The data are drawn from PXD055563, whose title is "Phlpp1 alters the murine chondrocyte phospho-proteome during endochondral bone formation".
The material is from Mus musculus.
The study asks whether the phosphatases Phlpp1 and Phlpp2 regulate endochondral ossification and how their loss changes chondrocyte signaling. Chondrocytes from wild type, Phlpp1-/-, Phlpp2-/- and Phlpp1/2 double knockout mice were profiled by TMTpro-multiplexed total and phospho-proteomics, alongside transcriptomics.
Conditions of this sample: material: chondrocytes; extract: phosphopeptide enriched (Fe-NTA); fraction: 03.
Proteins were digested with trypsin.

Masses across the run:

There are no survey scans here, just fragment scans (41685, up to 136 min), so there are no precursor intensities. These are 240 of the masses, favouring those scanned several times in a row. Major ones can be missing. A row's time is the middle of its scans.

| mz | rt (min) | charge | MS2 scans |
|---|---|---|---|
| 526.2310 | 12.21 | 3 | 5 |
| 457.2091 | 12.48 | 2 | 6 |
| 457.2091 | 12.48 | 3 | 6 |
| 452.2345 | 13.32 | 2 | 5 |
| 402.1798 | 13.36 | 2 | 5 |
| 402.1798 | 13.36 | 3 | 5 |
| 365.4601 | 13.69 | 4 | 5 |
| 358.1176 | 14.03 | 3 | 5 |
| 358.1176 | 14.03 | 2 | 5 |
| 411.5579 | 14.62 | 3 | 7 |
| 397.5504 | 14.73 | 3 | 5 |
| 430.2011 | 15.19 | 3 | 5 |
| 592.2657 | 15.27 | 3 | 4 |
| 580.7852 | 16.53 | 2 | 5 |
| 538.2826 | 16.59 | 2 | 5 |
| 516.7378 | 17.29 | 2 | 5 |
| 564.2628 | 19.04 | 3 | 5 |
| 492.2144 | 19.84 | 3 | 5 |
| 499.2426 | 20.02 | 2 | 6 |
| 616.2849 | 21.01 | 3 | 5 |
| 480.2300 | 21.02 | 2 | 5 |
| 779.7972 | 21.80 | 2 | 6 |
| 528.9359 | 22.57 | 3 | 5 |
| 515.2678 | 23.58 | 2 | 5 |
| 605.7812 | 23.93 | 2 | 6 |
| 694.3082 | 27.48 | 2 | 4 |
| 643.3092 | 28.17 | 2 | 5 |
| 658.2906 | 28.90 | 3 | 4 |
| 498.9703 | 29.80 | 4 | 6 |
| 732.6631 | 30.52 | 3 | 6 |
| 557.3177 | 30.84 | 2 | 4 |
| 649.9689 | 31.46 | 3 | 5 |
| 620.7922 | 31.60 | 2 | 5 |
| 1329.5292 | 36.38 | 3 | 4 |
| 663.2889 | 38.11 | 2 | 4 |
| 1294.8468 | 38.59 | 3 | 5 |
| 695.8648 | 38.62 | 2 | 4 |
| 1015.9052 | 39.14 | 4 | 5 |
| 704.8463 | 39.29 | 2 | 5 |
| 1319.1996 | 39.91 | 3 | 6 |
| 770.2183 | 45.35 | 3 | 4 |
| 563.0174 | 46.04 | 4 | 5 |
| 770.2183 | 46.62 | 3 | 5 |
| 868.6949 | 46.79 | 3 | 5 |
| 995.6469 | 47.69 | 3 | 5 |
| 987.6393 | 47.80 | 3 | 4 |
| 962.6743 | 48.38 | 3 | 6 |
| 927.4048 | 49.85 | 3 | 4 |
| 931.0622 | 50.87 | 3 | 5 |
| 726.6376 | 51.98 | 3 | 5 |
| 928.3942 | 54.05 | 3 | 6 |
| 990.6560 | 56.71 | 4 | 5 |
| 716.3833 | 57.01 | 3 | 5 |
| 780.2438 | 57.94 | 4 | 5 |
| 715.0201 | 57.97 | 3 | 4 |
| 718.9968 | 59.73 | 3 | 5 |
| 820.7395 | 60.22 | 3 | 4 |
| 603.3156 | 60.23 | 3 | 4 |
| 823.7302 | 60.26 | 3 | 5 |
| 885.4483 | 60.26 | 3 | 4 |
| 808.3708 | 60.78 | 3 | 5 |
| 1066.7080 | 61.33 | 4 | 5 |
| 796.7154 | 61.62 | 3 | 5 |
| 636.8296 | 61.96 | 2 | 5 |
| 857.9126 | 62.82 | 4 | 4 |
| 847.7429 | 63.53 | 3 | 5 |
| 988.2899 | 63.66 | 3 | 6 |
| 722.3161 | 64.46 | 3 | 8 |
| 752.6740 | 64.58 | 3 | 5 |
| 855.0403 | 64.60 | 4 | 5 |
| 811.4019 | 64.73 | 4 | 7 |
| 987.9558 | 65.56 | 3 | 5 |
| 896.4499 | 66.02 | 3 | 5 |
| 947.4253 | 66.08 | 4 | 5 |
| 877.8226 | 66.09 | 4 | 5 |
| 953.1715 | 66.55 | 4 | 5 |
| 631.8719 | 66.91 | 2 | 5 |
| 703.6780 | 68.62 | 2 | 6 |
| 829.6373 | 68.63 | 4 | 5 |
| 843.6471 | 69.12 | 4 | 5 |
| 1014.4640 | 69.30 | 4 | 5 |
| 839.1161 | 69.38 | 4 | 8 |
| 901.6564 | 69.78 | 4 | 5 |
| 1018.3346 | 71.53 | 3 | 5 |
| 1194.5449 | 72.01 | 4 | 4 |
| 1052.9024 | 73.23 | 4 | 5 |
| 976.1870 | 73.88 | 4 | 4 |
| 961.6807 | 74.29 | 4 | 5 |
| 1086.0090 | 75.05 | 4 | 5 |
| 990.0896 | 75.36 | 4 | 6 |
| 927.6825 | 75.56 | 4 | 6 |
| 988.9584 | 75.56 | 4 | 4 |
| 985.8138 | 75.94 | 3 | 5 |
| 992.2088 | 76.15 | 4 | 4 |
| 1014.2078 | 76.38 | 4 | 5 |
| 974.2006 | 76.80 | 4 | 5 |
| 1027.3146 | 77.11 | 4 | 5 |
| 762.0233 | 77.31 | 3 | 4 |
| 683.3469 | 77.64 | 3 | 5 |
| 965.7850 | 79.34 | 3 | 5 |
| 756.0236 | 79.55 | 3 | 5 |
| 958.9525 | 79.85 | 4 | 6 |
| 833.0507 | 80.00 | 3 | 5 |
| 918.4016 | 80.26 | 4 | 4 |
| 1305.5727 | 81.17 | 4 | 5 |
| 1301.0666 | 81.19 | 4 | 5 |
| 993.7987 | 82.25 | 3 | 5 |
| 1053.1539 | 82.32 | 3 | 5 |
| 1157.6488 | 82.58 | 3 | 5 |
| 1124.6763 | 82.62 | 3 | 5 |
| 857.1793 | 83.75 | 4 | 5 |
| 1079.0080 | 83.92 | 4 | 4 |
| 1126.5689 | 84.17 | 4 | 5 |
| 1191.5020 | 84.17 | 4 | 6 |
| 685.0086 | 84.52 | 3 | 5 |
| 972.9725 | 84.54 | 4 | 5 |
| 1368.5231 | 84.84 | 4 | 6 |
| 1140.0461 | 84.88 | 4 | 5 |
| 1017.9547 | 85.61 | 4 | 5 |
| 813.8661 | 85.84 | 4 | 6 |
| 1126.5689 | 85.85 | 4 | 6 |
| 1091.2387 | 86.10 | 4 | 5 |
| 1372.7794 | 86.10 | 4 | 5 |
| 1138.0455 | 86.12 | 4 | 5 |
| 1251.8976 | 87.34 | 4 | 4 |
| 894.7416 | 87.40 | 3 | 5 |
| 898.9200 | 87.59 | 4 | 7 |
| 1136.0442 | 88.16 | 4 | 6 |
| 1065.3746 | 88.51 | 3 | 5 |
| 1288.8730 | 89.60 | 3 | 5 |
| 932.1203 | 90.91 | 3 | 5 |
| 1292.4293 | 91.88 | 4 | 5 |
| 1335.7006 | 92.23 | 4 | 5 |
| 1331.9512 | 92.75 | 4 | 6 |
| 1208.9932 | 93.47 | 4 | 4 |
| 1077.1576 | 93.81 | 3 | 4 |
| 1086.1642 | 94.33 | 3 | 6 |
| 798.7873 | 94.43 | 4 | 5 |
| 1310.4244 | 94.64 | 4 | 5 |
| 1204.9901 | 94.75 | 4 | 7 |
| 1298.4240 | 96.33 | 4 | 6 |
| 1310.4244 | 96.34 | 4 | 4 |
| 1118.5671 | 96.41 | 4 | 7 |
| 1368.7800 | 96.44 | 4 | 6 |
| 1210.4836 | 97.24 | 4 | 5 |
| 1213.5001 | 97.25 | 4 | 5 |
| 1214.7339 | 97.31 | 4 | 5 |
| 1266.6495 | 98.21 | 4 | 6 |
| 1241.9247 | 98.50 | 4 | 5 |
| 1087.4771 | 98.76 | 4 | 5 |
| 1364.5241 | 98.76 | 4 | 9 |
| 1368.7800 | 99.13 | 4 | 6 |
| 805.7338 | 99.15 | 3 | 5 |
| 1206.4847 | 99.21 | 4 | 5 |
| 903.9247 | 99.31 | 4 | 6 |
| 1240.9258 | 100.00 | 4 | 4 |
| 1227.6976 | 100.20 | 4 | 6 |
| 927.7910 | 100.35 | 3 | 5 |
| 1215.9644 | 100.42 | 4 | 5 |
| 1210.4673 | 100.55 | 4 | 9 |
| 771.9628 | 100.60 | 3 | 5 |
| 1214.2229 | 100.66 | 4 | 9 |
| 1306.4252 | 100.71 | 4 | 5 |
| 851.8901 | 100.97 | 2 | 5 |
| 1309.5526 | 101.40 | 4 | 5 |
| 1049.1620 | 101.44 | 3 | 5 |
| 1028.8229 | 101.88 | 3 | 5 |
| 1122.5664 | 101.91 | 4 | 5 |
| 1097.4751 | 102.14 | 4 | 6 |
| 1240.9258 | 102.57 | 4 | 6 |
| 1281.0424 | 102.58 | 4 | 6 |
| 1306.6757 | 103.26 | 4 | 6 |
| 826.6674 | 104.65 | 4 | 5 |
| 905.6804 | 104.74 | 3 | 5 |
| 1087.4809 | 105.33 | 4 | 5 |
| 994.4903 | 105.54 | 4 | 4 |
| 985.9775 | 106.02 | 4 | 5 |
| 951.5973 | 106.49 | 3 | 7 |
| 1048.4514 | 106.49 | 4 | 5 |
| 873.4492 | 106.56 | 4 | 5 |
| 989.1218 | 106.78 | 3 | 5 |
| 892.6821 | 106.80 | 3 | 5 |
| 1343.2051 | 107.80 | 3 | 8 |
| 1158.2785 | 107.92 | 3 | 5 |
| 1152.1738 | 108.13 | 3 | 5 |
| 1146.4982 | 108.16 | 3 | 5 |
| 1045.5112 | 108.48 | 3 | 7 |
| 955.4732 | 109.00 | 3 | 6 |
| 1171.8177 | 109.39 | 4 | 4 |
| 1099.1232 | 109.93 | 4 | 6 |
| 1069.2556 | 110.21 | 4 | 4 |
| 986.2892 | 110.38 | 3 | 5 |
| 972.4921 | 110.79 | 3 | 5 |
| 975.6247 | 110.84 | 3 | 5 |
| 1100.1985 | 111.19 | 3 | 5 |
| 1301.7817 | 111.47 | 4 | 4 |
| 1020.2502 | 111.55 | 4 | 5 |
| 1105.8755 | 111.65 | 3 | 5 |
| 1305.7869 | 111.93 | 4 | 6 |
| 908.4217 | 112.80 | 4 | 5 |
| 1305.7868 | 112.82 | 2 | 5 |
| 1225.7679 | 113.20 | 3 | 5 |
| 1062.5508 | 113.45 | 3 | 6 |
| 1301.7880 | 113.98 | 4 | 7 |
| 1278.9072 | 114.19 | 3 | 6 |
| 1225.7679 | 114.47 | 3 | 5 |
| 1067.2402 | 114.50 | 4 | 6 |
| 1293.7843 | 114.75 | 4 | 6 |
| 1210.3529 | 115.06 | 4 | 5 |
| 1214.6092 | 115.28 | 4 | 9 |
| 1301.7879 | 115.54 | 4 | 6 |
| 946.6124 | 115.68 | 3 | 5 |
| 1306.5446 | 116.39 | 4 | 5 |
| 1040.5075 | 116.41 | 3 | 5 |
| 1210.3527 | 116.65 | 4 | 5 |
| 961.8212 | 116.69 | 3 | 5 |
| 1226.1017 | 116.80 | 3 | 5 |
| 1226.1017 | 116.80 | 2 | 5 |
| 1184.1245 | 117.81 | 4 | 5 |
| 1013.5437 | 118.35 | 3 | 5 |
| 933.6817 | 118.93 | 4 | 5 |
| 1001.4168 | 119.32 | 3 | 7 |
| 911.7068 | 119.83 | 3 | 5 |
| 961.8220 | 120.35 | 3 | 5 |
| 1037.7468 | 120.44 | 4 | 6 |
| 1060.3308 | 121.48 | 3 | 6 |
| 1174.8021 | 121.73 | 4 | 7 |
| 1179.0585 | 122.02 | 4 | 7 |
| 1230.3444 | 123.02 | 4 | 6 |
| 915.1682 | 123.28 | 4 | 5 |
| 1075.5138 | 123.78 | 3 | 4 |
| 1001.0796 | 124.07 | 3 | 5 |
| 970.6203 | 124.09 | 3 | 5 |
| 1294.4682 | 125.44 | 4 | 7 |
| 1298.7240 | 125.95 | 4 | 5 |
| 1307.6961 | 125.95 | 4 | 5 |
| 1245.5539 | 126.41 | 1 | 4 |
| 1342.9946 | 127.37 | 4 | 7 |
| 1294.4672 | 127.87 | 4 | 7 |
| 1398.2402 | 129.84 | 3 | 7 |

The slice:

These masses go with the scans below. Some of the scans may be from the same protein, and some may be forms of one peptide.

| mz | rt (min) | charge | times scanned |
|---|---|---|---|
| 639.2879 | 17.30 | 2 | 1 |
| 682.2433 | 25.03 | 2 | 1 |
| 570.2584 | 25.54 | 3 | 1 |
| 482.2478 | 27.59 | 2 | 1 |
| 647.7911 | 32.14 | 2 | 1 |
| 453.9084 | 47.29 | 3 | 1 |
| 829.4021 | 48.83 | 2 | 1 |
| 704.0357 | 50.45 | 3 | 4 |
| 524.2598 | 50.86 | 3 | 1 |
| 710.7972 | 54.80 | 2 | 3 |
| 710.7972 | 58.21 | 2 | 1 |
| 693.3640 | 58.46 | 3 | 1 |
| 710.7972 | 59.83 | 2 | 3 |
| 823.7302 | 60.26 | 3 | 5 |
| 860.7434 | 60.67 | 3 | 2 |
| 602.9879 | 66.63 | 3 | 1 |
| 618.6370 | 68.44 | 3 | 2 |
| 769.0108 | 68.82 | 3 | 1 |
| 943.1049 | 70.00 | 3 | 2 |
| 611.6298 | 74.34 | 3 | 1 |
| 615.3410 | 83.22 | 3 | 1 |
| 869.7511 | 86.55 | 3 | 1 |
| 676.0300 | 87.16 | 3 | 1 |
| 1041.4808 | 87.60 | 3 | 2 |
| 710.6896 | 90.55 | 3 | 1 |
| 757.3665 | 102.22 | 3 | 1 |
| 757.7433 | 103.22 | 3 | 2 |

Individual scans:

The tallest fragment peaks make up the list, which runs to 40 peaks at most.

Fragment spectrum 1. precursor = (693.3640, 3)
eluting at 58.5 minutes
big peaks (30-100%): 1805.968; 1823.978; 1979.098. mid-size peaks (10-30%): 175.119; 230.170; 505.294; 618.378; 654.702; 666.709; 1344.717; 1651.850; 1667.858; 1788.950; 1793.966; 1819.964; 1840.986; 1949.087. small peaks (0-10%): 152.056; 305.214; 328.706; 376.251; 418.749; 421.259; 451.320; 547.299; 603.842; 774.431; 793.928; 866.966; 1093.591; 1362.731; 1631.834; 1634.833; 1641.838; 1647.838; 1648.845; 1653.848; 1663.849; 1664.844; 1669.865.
Best match: (tmtpro)-AEISS(ph)IQENK(tmtpro)DR - likely, 65%; alternatively (tmtpro)-AEIS(ph)SIQENK(tmtpro)DR - unlikely, 30%
Protein: Ankycorbin (Rai14, Q9EP71)
Peaks accounted for under the best match: {"175.12": "y1", "305.21": "whole tag", "376.25": "b1", "418.75": "y4++", "505.29": "b2", "547.30": "y6++", "603.84": "y7++", "618.38": "b3", "774.43": "b5-H3PO4", "1093.59": "y6", "1362.73": "y9-H3PO4", "1788.95": "b10"}

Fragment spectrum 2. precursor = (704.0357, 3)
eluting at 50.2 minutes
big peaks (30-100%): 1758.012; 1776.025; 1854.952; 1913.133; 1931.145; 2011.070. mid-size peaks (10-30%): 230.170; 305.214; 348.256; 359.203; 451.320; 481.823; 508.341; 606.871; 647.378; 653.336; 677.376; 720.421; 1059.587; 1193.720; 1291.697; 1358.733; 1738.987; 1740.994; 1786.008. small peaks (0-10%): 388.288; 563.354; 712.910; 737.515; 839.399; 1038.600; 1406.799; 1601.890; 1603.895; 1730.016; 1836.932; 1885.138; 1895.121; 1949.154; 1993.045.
Best match: (tmtpro)-K(tmtpro)RS(ph)YS(ph)PDGK(tmtpro) - probable, 85%
Protein: Matrin-3 (Matr3, Q8K310)
Peaks accounted for: {"305.21": "whole tag", "451.32": "y1", "481.82": "b3-H3PO4++", "508.34": "y2", "563.35": "b4-H3PO4++", "720.42": "y4", "737.52": "b1"}

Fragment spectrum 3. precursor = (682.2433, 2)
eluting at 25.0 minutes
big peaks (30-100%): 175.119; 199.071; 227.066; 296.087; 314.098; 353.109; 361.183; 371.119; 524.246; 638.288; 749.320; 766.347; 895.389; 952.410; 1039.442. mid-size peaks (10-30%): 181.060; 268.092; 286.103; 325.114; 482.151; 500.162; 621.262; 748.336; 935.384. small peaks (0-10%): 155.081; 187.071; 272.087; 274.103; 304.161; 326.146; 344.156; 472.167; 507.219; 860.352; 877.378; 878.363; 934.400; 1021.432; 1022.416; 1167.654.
Best match: (ac)-S(ph)DSGEQNYGER - probable, 95%
Protein: Transformer-2 protein homolog beta (Tra2b, P62996)
Peaks accounted for: {"175.12": "y1", "187.07": "GE internal", "227.07": "b2-H3PO4", "274.10": "SGE internal", "304.16": "y2", "314.10": "b3-H3PO4", "344.16": "y3-NH3", "361.18": "y3", "371.12": "b4-H3PO4", "500.16": "b5-H3PO4", "507.22": "y4-NH3", "524.25": "y4", "621.26": "y5-NH3", "638.29": "y5", "748.34": "y6-H2O", "749.32": "y6-NH3", "766.35": "y6", "877.38": "y7-H2O", "878.36": "y7-NH3", "895.39": "y7", "934.40": "y8-H2O", "935.38": "y8-NH3", "952.41": "y8", "1021.43": "y9-H2O", "1022.42": "y9-NH3", "1039.44": "y9"}

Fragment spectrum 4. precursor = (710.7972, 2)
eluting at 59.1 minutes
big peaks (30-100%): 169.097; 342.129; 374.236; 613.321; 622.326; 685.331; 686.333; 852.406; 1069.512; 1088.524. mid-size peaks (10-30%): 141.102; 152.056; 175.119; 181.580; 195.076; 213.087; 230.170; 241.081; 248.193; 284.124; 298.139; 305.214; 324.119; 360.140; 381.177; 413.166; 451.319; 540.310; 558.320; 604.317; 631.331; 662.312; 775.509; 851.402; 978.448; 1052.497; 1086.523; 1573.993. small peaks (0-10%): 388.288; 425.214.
Best match: (tmtpro)-S(ph)PS(ph)PYYSR - probable, 90%
Protein: Transformer-2 protein homolog beta (Tra2b, P62996) (or a close relative)
Peaks accounted for: {"175.12": "y1", "305.21": "whole tag", "425.21": "y3", "685.33": "y5", "851.40": "y7-H3PO4"}

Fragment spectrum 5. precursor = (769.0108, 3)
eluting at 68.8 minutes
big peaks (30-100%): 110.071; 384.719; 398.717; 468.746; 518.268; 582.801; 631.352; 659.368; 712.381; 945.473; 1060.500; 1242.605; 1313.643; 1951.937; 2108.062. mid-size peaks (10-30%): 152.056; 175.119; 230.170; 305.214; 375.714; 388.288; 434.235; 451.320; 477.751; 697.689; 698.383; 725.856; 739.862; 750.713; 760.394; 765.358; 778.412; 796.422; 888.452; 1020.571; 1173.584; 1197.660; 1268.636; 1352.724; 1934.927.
Best match: (tmtpro)-GLS(ph)DHAS(ph)LDGQELGAQSR - confident, 99%
Protein: SH3 domain-binding protein 5-like (Sh3bp5l, Q99LH9)
Peaks accounted for: {"110.07": "imm. H", "175.12": "y1", "305.21": "whole tag", "398.72": "b5-H3PO4++", "434.24": "b6-H3PO4++", "518.27": "y5", "631.35": "y6", "659.37": "b4-H3PO4", "725.86": "y14-H3PO4++", "760.39": "y7", "796.42": "b5-H3PO4", "888.45": "y8", "945.47": "y9", "1060.50": "y10", "1173.58": "y11", "1242.61": "y12-H3PO4", "1313.64": "y13-H3PO4"}

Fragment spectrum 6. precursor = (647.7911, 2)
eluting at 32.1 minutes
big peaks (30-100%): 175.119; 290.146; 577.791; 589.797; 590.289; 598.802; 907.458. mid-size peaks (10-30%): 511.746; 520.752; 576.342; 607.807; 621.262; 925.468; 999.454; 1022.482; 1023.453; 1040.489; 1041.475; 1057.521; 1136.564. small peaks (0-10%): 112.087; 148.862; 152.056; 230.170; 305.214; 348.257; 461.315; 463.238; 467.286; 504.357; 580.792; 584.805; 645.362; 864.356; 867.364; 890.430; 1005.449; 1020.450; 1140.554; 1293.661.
Best match: (tmtpro)-RDS(ph)FDDR - confident, 99%
Protein: Matrin-3 (Matr3, Q8K310)
Peaks accounted for: {"112.09": "imm. R-NH3", "175.12": "y1", "290.15": "y2", "305.21": "whole tag", "461.32": "b1", "511.75": "b6-H3PO4++", "576.34": "b2", "598.80": "precursor-H3PO4++", "621.26": "y5-H3PO4", "645.36": "b3-H3PO4", "907.46": "b5-H3PO4", "1022.48": "b6-H3PO4"}

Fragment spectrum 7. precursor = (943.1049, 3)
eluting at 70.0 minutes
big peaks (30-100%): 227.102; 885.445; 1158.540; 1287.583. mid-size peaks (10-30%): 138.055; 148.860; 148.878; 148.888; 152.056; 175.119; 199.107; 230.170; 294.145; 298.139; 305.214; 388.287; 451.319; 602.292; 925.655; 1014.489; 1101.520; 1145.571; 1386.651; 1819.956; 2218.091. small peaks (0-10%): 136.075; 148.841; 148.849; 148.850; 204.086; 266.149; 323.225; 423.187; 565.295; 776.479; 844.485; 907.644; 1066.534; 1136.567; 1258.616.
Best match: (ac)-AT(ph)PEASGSGEK(tmtpro)VEGSEPSVTYYR - likely, 75%; alternatively (ac)-ATPEASGS(ph)GEK(tmtpro)VEGSEPSVTYYR - unlikely, 10%; alternatively (ac)-ATPEAS(ph)GSGEK(tmtpro)VEGSEPSVTYYR - unlikely, 5%
Protein: Cytochrome b5 type B (Cyb5b, Q9CQX2)
Peaks accounted for under the best match: {"136.08": "imm. Y", "175.12": "y1", "199.11": "PE-CO internal", "227.10": "PE internal", "294.15": "b3-H3PO4", "298.14": "PEA internal", "305.21": "whole tag", "423.19": "b4-H3PO4", "602.29": "y4", "885.45": "y7", "1014.49": "y8", "1066.53": "y17-NH3++", "1101.52": "y9", "1158.54": "y10", "1258.62": "y21-NH3++", "1287.58": "y11", "1386.65": "y12", "2218.09": "y18-H2O"}

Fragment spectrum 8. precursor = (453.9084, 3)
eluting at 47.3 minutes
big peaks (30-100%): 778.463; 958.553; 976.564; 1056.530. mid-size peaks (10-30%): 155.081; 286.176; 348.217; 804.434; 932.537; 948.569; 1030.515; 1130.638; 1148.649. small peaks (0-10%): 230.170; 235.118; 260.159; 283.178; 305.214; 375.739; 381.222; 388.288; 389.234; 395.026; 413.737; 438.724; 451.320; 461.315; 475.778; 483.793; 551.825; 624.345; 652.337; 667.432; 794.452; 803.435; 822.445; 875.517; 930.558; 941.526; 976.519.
Best match: (tmtpro)-RPHT(ph)PTPGI - confident, 99%
Protein: Transformer-2 protein homolog beta (Tra2b, P62996)
Peaks accounted for: {"155.08": "PG internal", "235.12": "PH internal", "286.18": "y3", "305.21": "whole tag", "348.22": "b3++", "438.72": "b4++", "461.32": "b1", "667.43": "a3", "778.46": "b4-H3PO4", "875.52": "b5-H3PO4", "976.56": "b6-H3PO4", "1056.53": "b6-H2O", "1130.64": "b8-H3PO4"}

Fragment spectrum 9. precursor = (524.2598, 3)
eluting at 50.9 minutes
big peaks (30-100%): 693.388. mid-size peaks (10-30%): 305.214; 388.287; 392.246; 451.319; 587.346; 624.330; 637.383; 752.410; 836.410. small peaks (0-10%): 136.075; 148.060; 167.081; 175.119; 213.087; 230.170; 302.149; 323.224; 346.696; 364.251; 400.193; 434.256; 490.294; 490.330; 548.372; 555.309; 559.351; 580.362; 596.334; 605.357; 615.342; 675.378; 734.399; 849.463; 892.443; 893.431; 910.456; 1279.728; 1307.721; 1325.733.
Best match: (tmtpro)-SYS(ph)PDGK(tmtpro)E - confident, 99%
Protein: Matrin-3 (Matr3, Q8K310)
Peaks accounted for: {"136.08": "imm. Y", "148.06": "y1", "305.21": "whole tag", "364.25": "a1", "392.25": "b1", "555.31": "b2", "580.36": "y2", "605.36": "DGK(tmtpro) internal", "624.33": "b3-H3PO4", "637.38": "y3", "734.40": "y4-H2O", "752.41": "y4", "836.41": "b5-H3PO4", "849.46": "y5", "893.43": "b6-H3PO4", "1325.73": "b7-H3PO4"}

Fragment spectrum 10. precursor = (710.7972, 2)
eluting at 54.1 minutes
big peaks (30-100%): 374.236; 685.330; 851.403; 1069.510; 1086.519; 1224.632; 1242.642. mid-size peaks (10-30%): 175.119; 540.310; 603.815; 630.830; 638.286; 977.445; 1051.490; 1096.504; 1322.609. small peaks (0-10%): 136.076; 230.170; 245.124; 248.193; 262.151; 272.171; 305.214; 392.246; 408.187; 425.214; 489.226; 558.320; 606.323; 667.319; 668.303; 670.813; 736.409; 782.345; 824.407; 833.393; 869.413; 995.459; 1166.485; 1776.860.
Same precursor as scan 4, but 5 min earlier. The peaks in common include that scan's y1, y3 and y5.
Best match: (tmtpro)-S(ph)PS(ph)PYYSR - confident, 99%
Protein: Transformer-2 protein homolog beta (Tra2b, P62996) (or a close relative)
Peaks accounted for: {"136.08": "imm. Y", "175.12": "y1", "245.12": "y2-NH3", "262.15": "y2", "305.21": "whole tag", "408.19": "y3-NH3", "425.21": "y3", "638.29": "b3-H3PO4", "667.32": "y5-H2O", "668.30": "y5-NH3", "685.33": "y5", "851.40": "y7-H3PO4"}

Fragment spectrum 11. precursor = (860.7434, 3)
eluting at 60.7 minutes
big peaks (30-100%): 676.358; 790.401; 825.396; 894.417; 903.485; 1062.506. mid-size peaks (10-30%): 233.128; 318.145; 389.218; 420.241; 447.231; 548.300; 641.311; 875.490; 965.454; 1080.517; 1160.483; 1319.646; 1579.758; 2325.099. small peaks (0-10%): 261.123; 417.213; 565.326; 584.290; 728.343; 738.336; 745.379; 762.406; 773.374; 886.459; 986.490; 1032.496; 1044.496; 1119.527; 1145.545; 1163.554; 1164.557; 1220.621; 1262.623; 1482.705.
Best match: (tmtpro)-DQQNLPYGVTPAS(ph)PSGHSQGR - confident, 99%
Protein: Serine/threonine-protein kinase MARK2 (Mark2, Q05512)
Peaks accounted for: {"233.13": "PY-CO internal", "261.12": "PY internal", "318.15": "PYG internal", "417.21": "PYGV internal", "420.24": "b1", "447.23": "y4", "548.30": "b2", "584.29": "y5", "641.31": "y6", "676.36": "b3", "728.34": "y7", "762.41": "a4", "773.37": "b4-NH3", "790.40": "b4", "825.40": "y8", "875.49": "a5", "886.46": "b5-NH3", "894.42": "y9-H3PO4", "903.49": "b5", "965.45": "y10-H3PO4", "1062.51": "y11-H3PO4", "1160.48": "y11", "1163.55": "y12-H3PO4", "1164.56": "y12-H3PO4 13C", "1220.62": "b8", "1262.62": "y13-H3PO4", "1319.65": "y14-H3PO4", "1482.71": "y15-H3PO4", "1579.76": "y16-H3PO4"}

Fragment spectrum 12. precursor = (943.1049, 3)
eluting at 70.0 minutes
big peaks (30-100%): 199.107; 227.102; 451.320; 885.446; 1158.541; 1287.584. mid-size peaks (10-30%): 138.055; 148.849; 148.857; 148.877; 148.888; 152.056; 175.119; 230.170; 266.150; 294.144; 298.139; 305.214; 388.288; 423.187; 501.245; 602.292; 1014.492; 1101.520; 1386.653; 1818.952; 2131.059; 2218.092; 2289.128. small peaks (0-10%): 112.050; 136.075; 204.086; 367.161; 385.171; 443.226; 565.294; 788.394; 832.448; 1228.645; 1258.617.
Best match: (ac)-AT(ph)PEASGSGEK(tmtpro)VEGSEPSVTYYR - probable, 85%; alternatively (ac)-ATPEASGS(ph)GEK(tmtpro)VEGSEPSVTYYR - unlikely, 10%
Protein: Cytochrome b5 type B (Cyb5b, Q9CQX2)
Peaks accounted for under the best match: {"136.08": "imm. Y", "175.12": "y1", "199.11": "PE-CO internal", "227.10": "PE internal", "294.14": "b3-H3PO4", "298.14": "PEA internal", "305.21": "whole tag", "385.17": "PEAS internal", "423.19": "b4-H3PO4", "443.23": "y7++", "501.25": "y3", "602.29": "y4", "788.39": "y6", "885.45": "y7", "1014.49": "y8", "1101.52": "y9", "1158.54": "y10", "1258.62": "y21-NH3++", "1287.58": "y11", "1386.65": "y12", "1818.95": "y13", "2131.06": "y17-H2O", "2218.09": "y18-H2O", "2289.13": "y19-H2O"}

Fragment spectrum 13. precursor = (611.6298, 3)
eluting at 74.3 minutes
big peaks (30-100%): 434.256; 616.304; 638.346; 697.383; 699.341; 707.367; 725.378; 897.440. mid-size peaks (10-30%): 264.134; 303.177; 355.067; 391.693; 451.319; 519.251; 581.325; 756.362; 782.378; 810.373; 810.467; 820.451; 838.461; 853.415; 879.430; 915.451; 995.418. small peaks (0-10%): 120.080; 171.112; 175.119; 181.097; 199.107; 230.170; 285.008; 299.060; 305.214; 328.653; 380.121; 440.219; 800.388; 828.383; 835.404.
Best match: (tmtpro)-EFGSLPTT(ph)PSEQR - confident, 98%
Protein: Syntaxin-7 (Stx7, O70439)
Peaks accounted for: {"120.08": "imm. F", "171.11": "PT-CO internal", "175.12": "y1", "181.10": "PT-H2O internal", "199.11": "PT internal", "303.18": "y2", "305.21": "whole tag", "380.12": "PTT(ph) internal", "434.26": "b1", "519.25": "y4", "581.33": "b2", "616.30": "y5", "638.35": "b3", "697.38": "a4", "699.34": "y6-H3PO4", "707.37": "b4-H2O", "725.38": "b4", "800.39": "y7-H3PO4", "810.47": "a5", "820.45": "b5-H2O", "838.46": "b5", "897.44": "y8-H3PO4", "995.42": "y8"}

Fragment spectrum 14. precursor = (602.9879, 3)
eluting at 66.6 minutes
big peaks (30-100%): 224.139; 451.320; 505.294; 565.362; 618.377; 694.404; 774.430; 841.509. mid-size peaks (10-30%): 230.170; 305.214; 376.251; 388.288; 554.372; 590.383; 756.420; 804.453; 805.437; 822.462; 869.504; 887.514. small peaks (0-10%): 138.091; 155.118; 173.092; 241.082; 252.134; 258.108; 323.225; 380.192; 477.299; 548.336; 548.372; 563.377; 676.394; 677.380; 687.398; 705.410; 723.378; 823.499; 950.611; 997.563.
Best match: (tmtpro)-AEISS(ph)IQENK(tmtpro) - probable, 90%; alternatively (tmtpro)-AEIS(ph)SIQENK(tmtpro) - unlikely, 5%
Protein: Ankycorbin (Rai14, Q9EP71)
Peaks accounted for under the best match: {"258.11": "QE internal", "305.21": "whole tag", "376.25": "b1", "451.32": "y1", "477.30": "a2", "505.29": "b2", "548.34": "y2-NH3", "565.36": "y2", "590.38": "a3", "618.38": "b3", "676.39": "y3-H2O", "677.38": "y3-NH3", "687.40": "b4-H2O", "694.40": "y3", "705.41": "b4", "774.43": "b5-H3PO4", "804.45": "y4-H2O", "805.44": "y4-NH3", "822.46": "y4", "887.51": "b6-H3PO4"}

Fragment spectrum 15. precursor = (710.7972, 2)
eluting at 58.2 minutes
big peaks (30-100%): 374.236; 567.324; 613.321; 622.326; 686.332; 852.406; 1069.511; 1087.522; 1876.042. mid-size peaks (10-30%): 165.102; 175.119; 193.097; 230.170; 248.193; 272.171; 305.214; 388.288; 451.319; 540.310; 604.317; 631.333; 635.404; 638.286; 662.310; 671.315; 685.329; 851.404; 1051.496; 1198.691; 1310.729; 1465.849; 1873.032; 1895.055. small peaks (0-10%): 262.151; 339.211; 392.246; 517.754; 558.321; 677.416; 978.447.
The same precursor as scan 10, but 4 min later. Shared peaks include that scan's y1, y2 and y5.
Best match: (tmtpro)-S(ph)PS(ph)PYYSR - probable, 90%
Protein: Transformer-2 protein homolog beta (Tra2b, P62996) (or a close relative)
Peaks accounted for: {"175.12": "y1", "262.15": "y2", "305.21": "whole tag", "638.29": "b3-H3PO4", "685.33": "y5", "851.40": "y7-H3PO4"}

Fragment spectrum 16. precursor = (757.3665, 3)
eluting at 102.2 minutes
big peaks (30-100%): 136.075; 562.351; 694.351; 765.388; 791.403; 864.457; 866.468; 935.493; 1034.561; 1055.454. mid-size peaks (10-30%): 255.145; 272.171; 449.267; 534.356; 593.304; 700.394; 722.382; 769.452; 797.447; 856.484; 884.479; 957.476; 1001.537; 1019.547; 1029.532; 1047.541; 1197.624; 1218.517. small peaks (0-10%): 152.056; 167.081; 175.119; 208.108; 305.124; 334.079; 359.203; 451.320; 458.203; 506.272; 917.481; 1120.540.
Best match: (tmtpro)-SGLC(cam)S(ph)PSYVAVATSFSPR - confident, 99%
Protein: Myc proto-oncogene protein (Myc, P01108)
Peaks accounted for: {"136.08": "imm. Y", "175.12": "y1", "255.15": "y2-NH3", "272.17": "y2", "359.20": "y3", "449.27": "b2", "506.27": "y4", "534.36": "a3", "562.35": "b3", "593.30": "y5", "694.35": "y6", "722.38": "b4", "765.39": "y7", "791.40": "b5-H3PO4", "864.46": "y8", "917.48": "y9-H2O", "935.49": "y9", "1034.56": "y10", "1055.45": "b7-H2O", "1197.62": "y11", "1218.52": "b8-H2O"}

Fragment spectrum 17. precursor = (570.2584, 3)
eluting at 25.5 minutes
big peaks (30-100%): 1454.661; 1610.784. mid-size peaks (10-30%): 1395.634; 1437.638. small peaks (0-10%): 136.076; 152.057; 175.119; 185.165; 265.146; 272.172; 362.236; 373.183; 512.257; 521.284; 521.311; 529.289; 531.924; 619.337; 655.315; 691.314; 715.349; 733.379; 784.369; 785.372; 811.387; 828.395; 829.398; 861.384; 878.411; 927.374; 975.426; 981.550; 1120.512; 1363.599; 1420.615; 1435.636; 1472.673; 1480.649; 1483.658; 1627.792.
Best match: (tmtpro)-GEQNYGERES(ph)R - probable, 90%
Protein: Transformer-2 protein homolog beta (Tra2b, P62996)
Peaks accounted for: {"136.08": "imm. Y", "175.12": "y1", "265.15": "y4-H3PO4++", "362.24": "b1", "373.18": "y3-H3PO4", "529.29": "y4-H3PO4", "619.34": "b3", "715.35": "y6-H3PO4", "733.38": "b4", "878.41": "y7-H3PO4", "1120.51": "y9-H3PO4"}

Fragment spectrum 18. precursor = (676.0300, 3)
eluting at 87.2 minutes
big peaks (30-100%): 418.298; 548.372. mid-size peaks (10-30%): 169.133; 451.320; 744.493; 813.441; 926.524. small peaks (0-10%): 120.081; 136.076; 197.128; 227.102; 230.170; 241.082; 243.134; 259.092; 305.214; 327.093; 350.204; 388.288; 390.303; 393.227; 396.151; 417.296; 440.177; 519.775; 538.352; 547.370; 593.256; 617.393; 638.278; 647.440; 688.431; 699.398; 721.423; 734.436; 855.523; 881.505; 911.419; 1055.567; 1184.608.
Best match: (tmtpro)-IPS(ph)DNLEEPVPK(tmtpro) - confident, 99%
Protein: Activity-dependent neuroprotector homeobox protein (Adnp, Q9Z103)
Peaks accounted for: {"169.13": "PV-CO internal", "197.13": "PV internal", "227.10": "EP internal", "241.08": "EE-H2O internal", "243.13": "LE internal", "259.09": "EE internal", "305.21": "whole tag", "390.30": "a1", "418.30": "b1", "451.32": "y1", "548.37": "y2", "647.44": "y3", "699.40": "b4-H3PO4", "744.49": "y4", "813.44": "b5-H3PO4", "855.52": "y5-H2O", "911.42": "b5", "926.52": "b6-H3PO4", "1055.57": "b7-H3PO4", "1184.61": "b8-H3PO4"}

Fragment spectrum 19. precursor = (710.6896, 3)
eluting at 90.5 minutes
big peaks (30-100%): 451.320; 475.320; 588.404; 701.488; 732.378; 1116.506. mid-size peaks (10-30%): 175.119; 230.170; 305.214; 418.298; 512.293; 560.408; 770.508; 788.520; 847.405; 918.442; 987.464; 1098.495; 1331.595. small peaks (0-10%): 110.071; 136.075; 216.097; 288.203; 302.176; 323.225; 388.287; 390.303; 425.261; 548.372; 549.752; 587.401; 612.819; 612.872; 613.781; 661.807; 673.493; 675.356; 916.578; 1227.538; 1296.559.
Best match: (tmtpro)-LGLLSQES(ph)ADGYSHLR - confident, 99%
Protein: Ankycorbin (Rai14, Q9EP71)
Peaks accounted for: {"110.07": "imm. H", "136.08": "imm. Y", "175.12": "y1", "216.10": "SQ internal", "288.20": "y2", "305.21": "whole tag", "390.30": "a1", "418.30": "b1", "425.26": "y3", "475.32": "b2", "512.29": "y4", "560.41": "a3", "588.40": "b3", "673.49": "a4", "675.36": "y5", "701.49": "b4", "732.38": "y6", "770.51": "b5-H2O", "788.52": "b5", "847.41": "y7", "916.58": "b6", "918.44": "y8", "987.46": "y9-H3PO4", "1116.51": "y10-H3PO4", "1331.60": "y12-H3PO4"}

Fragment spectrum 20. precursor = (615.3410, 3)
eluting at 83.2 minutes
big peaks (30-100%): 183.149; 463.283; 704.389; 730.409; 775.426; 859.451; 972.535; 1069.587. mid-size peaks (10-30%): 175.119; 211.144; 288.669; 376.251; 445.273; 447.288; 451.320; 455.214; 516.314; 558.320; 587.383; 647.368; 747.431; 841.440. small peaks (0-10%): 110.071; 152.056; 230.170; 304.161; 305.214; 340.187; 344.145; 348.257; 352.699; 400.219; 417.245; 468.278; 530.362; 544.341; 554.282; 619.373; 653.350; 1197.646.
Best match: (tmtpro)-ASP(ox)AGAPLEDVVIER - likely, 75%
Protein: Peptidyl-prolyl cis-trans isomerase FKBP10 (Fkbp10, Q61576), if the peptide is right
Peaks accounted for: {"175.12": "y1", "183.15": "PL-CO internal", "211.14": "PL internal", "304.16": "y2", "305.21": "whole tag", "340.19": "PLE internal", "344.15": "EDV internal", "348.26": "a1", "376.25": "b1", "400.22": "y3-NH3", "417.25": "y3", "445.27": "b2-H2O", "455.21": "PLED internal", "463.28": "b2", "516.31": "y4", "554.28": "PLEDV internal", "558.32": "b3-H2O", "619.37": "a4", "647.37": "b4", "653.35": "PLEDVV internal", "704.39": "b5", "730.41": "y6", "747.43": "a6", "775.43": "b6", "841.44": "y7-H2O", "859.45": "y7", "972.54": "y8", "1069.59": "y9", "1197.65": "y11"}

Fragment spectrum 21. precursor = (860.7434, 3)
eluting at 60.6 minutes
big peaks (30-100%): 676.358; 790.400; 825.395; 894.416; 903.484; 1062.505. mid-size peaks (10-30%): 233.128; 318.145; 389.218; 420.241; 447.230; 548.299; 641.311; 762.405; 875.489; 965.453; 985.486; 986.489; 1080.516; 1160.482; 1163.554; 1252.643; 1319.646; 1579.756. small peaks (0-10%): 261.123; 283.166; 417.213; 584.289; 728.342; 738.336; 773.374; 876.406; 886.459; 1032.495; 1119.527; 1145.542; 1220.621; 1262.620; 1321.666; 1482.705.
The same precursor as scan 11 and at about the same time. Recurring here: that scan's b5, b8, y4, y5, y6, y7, y8 and y11.
Best match: (tmtpro)-DQQNLPYGVTPAS(ph)PSGHSQGR - confident, 99%
Protein: Serine/threonine-protein kinase MARK2 (Mark2, Q05512)
Peaks accounted for: {"233.13": "PY-CO internal", "261.12": "PY internal", "318.15": "PYG internal", "417.21": "PYGV internal", "420.24": "b1", "447.23": "y4", "548.30": "b2", "584.29": "y5", "641.31": "y6", "676.36": "b3", "728.34": "y7", "762.41": "a4", "773.37": "b4-NH3", "790.40": "b4", "825.40": "y8", "875.49": "a5", "886.46": "b5-NH3", "894.42": "y9-H3PO4", "903.48": "b5", "965.45": "y10-H3PO4", "1062.51": "y11-H3PO4", "1160.48": "y11", "1163.55": "y12-H3PO4", "1220.62": "b8", "1262.62": "y13-H3PO4", "1319.65": "y14-H3PO4", "1482.71": "y15-H3PO4", "1579.76": "y16-H3PO4"}

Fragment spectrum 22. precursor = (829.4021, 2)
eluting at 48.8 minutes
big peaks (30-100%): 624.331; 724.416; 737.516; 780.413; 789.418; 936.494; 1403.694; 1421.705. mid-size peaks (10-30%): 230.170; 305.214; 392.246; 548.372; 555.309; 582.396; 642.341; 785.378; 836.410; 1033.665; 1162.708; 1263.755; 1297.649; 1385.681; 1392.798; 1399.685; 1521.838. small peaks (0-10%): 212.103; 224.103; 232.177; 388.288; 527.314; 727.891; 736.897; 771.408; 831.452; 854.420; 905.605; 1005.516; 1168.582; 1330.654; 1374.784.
Relative to scan 9, the neutral mass is about 87.03 Da heavier. Shared peaks include that scan's b1 and b2. Shifted by that mass: scan 9's y3 to 724.42 (y4 here), y5 to 936.49 (y6 here).
Best match: (tmtpro)-SYS(ph)PDGK(tmtpro)ES - possible, 55%
Protein: Matrin-3 (Matr3, Q8K310), if the peptide is right
Peaks accounted for: {"305.21": "whole tag", "392.25": "b1", "527.31": "a2", "555.31": "b2", "624.33": "b3-H3PO4", "724.42": "y4", "727.89": "b8-H3PO4++", "780.41": "precursor-H3PO4++", "831.45": "PDGK(tmtpro)E internal", "836.41": "b5-H3PO4", "936.49": "y6", "1005.52": "y7-H3PO4", "1168.58": "y8-H3PO4"}

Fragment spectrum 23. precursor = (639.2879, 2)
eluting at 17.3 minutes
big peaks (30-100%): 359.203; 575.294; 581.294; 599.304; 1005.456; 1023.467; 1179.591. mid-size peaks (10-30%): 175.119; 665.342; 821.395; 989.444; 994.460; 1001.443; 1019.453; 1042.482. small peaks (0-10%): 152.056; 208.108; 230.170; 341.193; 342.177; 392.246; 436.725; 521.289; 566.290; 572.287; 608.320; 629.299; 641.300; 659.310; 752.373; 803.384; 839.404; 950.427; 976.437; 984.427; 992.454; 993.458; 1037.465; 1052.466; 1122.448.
Best match: (tmtpro)-SESGSS(ph)PSR - confident, 98%
Protein: Myc proto-oncogene protein (Myc, P01108)
Peaks accounted for: {"175.12": "y1", "341.19": "y3-H2O", "342.18": "y3-NH3", "359.20": "y3", "392.25": "b1", "521.29": "b2", "608.32": "b3", "659.31": "y7-H3PO4", "665.34": "b4", "752.37": "b5", "821.40": "b6-H3PO4"}

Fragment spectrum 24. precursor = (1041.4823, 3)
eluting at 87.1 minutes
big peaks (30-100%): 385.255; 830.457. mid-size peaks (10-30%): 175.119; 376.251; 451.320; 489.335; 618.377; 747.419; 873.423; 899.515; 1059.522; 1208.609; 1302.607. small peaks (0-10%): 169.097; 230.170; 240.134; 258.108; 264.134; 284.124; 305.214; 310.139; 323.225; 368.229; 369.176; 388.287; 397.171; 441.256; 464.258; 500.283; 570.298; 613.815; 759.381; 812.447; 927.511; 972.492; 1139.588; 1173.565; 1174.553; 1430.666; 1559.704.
Best match: (tmtpro)-ALEET(ph)PPDSPAAEQENSVNC(cam)VDPLR - confident, 99%
Protein: Terf1 (TRF1)-interacting nuclear factor 2 (Tinf2, A0A2I3BRL3)
Peaks accounted for: {"169.10": "PA internal", "175.12": "y1", "240.13": "PAA internal", "258.11": "EQ internal", "305.21": "whole tag", "310.14": "PPD internal", "368.23": "y3-NH3", "369.18": "PAAE internal", "376.25": "b1", "385.26": "y3", "397.17": "PPDS internal", "489.34": "b2", "500.28": "y4", "618.38": "b3", "747.42": "b4", "759.38": "y6", "830.46": "b5-H3PO4", "873.42": "y7", "927.51": "b6-H3PO4", "972.49": "y8", "1059.52": "y9", "1139.59": "b8-H3PO4", "1173.57": "y10", "1302.61": "y11", "1430.67": "y12", "1559.70": "y13"}

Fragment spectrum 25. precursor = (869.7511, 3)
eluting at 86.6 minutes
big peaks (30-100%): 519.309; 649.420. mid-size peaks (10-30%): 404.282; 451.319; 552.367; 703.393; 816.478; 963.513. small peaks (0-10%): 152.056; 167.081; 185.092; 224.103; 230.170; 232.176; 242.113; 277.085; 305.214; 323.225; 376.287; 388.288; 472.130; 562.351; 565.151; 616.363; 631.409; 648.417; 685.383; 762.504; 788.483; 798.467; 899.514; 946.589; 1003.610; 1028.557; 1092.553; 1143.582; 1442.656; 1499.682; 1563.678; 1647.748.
Best match: (tmtpro)-VDPSLM(ox)EDS(ph)DDGPSLPTK(tmtpro) - confident, 99%
Protein: Protein RER1 (Rer1, Q9CQU3)
Peaks accounted for: {"167.08": "PS-H2O internal", "185.09": "PS internal", "224.10": "GPS-H2O internal", "242.11": "GPS internal", "277.09": "M(ox)E internal", "305.21": "whole tag", "376.29": "a1", "404.28": "b1", "451.32": "y1", "519.31": "b2", "552.37": "y2", "616.36": "b3", "631.41": "y3-H2O", "649.42": "y3", "685.38": "b4-H2O", "703.39": "b4", "762.50": "y4", "788.48": "a5", "798.47": "b5-H2O", "816.48": "b5", "899.51": "b6-CH4SO", "946.59": "y6", "963.51": "b6", "1003.61": "y7", "1028.56": "b7-CH4SO", "1092.55": "b7", "1143.58": "b8-CH4SO", "1563.68": "b12-H3PO4"}

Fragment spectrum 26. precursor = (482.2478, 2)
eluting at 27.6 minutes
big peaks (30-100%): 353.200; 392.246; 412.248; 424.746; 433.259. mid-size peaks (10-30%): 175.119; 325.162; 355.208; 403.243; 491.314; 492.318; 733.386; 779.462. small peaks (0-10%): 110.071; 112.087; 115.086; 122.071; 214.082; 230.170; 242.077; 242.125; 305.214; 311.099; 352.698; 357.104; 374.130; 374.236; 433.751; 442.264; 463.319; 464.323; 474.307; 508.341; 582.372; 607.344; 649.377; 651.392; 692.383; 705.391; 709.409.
Best match: unknown

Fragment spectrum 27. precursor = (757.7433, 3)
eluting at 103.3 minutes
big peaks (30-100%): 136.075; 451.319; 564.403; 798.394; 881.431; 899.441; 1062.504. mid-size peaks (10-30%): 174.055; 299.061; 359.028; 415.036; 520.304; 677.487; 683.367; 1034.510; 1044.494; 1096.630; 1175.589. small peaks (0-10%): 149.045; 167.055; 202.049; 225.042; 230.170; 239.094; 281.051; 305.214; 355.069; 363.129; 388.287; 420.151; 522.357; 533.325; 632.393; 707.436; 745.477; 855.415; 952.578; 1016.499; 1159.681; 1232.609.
Best match: (tmtpro)-GGTYDTYIGSGW(diox)LIK(tmtpro) - probable, 90%
Protein: Peptidyl-prolyl cis-trans isomerase FKBP10 (Fkbp10, Q61576)
Peaks accounted for: {"136.08": "imm. Y", "305.21": "whole tag", "363.13": "SGW(diox) internal", "420.15": "GSGW(diox) internal", "451.32": "y1", "520.30": "b3", "564.40": "y2", "677.49": "y3", "683.37": "b4", "798.39": "b5", "881.43": "b6-H2O", "899.44": "b6", "952.58": "y5", "1034.51": "a7", "1044.49": "b7-H2O", "1062.50": "b7", "1096.63": "y7", "1175.59": "b8", "1232.61": "b9"}

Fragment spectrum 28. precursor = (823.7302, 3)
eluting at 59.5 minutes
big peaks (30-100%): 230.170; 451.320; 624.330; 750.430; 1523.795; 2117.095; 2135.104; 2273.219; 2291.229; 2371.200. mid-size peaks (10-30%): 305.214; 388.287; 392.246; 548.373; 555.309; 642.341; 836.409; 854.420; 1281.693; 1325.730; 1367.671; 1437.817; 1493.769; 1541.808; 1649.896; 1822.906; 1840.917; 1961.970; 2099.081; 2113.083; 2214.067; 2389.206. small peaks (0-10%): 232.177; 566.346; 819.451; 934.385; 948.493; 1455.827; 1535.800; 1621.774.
Against scan 9, this peptide measures about 898.41 Da heavier. Recurring here: scan 9's b1 and b2. Moved by the same mass: that scan's y3 to 1535.80 (y8 here).
Best match: (tmtpro)-SYS(ph)PDGK(tmtpro)ES(ph)PSDK(tmtpro) - confident, 99%
Protein: Matrin-3 (Matr3, Q8K310)
Peaks accounted for: {"305.21": "whole tag", "392.25": "b1", "451.32": "y1", "555.31": "b2", "566.35": "y2", "624.33": "b3-H3PO4", "750.43": "y4", "819.45": "y5-H3PO4", "836.41": "b5-H3PO4", "934.39": "b5", "948.49": "y6-H3PO4", "1325.73": "b7-H3PO4", "1437.82": "y8-H3PO4", "1535.80": "y8", "1621.77": "b9-H3PO4", "1649.90": "y10-H3PO4"}

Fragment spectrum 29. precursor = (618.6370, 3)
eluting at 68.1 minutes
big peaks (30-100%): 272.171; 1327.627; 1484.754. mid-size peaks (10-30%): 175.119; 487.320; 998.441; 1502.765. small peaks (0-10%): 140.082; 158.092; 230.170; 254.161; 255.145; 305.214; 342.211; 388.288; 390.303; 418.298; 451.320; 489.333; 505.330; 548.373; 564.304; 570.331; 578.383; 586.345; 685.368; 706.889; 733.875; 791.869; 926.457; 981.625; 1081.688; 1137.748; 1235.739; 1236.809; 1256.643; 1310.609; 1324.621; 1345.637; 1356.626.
Best match: (tmtpro)-LS(ph)PREEEELDPR - confident, 99%
Protein: SH3 domain-binding protein 5-like (Sh3bp5l, Q99LH9)
Peaks accounted for: {"158.09": "y1-NH3", "175.12": "y1", "254.16": "y2-H2O", "255.15": "y2-NH3", "272.17": "y2", "305.21": "whole tag", "390.30": "a1", "418.30": "b1", "487.32": "b2-H3PO4", "564.30": "b7-H3PO4++", "685.37": "b9-H3PO4++", "791.87": "b10++", "998.44": "y8-H2O", "1256.64": "b8-H3PO4", "1484.75": "b10-H3PO4"}

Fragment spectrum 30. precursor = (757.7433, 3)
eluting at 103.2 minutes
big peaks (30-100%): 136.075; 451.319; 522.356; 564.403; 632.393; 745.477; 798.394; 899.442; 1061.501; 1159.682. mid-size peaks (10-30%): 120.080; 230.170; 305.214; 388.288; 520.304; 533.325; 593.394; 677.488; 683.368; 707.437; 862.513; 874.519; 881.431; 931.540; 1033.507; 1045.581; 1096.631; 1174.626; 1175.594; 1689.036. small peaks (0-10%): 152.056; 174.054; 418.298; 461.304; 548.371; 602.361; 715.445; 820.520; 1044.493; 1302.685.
Same precursor as scan 27 and at about the same time. The peaks in common include that scan's b4, b5, b6, b8, y1, y2, y3 and y7.
Best match: (tmtpro)-GGTYDTYIGSGW(diox)LIK(tmtpro) - probable, 85%
Protein: Peptidyl-prolyl cis-trans isomerase FKBP10 (Fkbp10, Q61576)
Peaks accounted for: {"136.08": "imm. Y", "305.21": "whole tag", "451.32": "y1", "520.30": "b3", "564.40": "y2", "677.49": "y3", "683.37": "b4", "798.39": "b5", "881.43": "b6-H2O", "899.44": "b6", "1044.49": "b7-H2O", "1096.63": "y7", "1175.59": "b8"}

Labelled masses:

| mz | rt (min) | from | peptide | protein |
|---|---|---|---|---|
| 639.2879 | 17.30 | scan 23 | (tmtpro)-SESGSS(ph)PSR | Myc |
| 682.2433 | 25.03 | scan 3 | (ac)-S(ph)DSGEQNYGER | Tra2b |
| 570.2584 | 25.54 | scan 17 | (tmtpro)-GEQNYGERES(ph)R | Tra2b |
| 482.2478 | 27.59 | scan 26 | not assigned | - |
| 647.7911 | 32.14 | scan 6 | (tmtpro)-RDS(ph)FDDR | Matr3 |
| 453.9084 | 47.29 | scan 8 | (tmtpro)-RPHT(ph)PTPGI | Tra2b |
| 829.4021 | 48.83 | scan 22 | (tmtpro)-SYS(ph)PDGK(tmtpro)ES (uncertain) | Matr3, if the peptide is right |
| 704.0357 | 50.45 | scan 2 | (tmtpro)-K(tmtpro)RS(ph)YS(ph)PDGK(tmtpro) | Matr3 |
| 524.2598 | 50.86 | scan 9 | (tmtpro)-SYS(ph)PDGK(tmtpro)E | Matr3 |
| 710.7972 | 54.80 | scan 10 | (tmtpro)-S(ph)PS(ph)PYYSR | Tra2b (or a close relative) |
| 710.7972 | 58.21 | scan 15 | (tmtpro)-S(ph)PS(ph)PYYSR | Tra2b (or a close relative) |
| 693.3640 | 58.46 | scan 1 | (tmtpro)-AEISS(ph)IQENK(tmtpro)DR (site uncertain) | Rai14 |
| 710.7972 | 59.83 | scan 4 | (tmtpro)-S(ph)PS(ph)PYYSR | Tra2b (or a close relative) |
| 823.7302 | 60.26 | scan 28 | (tmtpro)-SYS(ph)PDGK(tmtpro)ES(ph)PSDK(tmtpro) | Matr3 |
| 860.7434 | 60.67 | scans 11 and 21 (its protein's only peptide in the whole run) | (tmtpro)-DQQNLPYGVTPAS(ph)PSGHSQGR | Mark2 (rests on one peptide) |
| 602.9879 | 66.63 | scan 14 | (tmtpro)-AEISS(ph)IQENK(tmtpro) (site uncertain) | Rai14 |
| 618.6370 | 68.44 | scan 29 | (tmtpro)-LS(ph)PREEEELDPR | Sh3bp5l |
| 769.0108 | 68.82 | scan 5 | (tmtpro)-GLS(ph)DHAS(ph)LDGQELGAQSR | Sh3bp5l |
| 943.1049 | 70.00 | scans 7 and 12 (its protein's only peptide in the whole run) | (ac)-AT(ph)PEASGSGEK(tmtpro)VEGSEPSVTYYR (site uncertain) | Cyb5b (rests on one peptide) |
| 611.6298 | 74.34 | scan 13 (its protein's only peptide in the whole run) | (tmtpro)-EFGSLPTT(ph)PSEQR | Stx7 (rests on one peptide) |
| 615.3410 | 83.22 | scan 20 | (tmtpro)-ASP(ox)AGAPLEDVVIER (uncertain) | Fkbp10, if the peptide is right |
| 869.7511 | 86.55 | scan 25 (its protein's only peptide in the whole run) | (tmtpro)-VDPSLM(ox)EDS(ph)DDGPSLPTK(tmtpro) | Rer1 (rests on one peptide) |
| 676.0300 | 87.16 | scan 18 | (tmtpro)-IPS(ph)DNLEEPVPK(tmtpro) | Adnp |
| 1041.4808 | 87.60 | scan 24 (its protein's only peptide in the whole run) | (tmtpro)-ALEET(ph)PPDSPAAEQENSVNC(cam)VDPLR | Tinf2 (rests on one peptide) |
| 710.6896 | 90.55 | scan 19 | (tmtpro)-LGLLSQES(ph)ADGYSHLR | Rai14 |
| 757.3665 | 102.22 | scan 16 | (tmtpro)-SGLC(cam)S(ph)PSYVAVATSFSPR | Myc |
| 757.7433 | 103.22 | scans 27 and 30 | (tmtpro)-GGTYDTYIGSGW(diox)LIK(tmtpro) | Fkbp10 |

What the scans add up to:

- Scans 1, 14 and 19: 3 peptides of Ankycorbin (Rai14, Q9EP71). These scans cover residues 314-325 and 509-524 of its 979 residues.
- Scans 2, 6, 9 and 28: 4 peptides of Matrin-3 (Matr3, Q8K310). These scans cover residues 186-192 and 594-608 of its 846 residues. Scan 22 may belong here too.
- Scans 3, 4, 8, 10, 15 and 17: 4 peptides of Transformer-2 protein homolog beta (Tra2b, P62996). These scans cover residues 2-15, 198-206 and 264-271 of its 288 residues. 1 of the peptides could also come from a close relative.
- Scans 5 and 29: 2 peptides of SH3 domain-binding protein 5-like (Sh3bp5l, Q99LH9). These scans cover residues 48-59 and 355-372 of its 392 residues.
- Scans 16 and 23: 2 peptides of Myc proto-oncogene protein (Myc, P01108). These scans cover residues 82-99 and 292-300 of its 454 residues.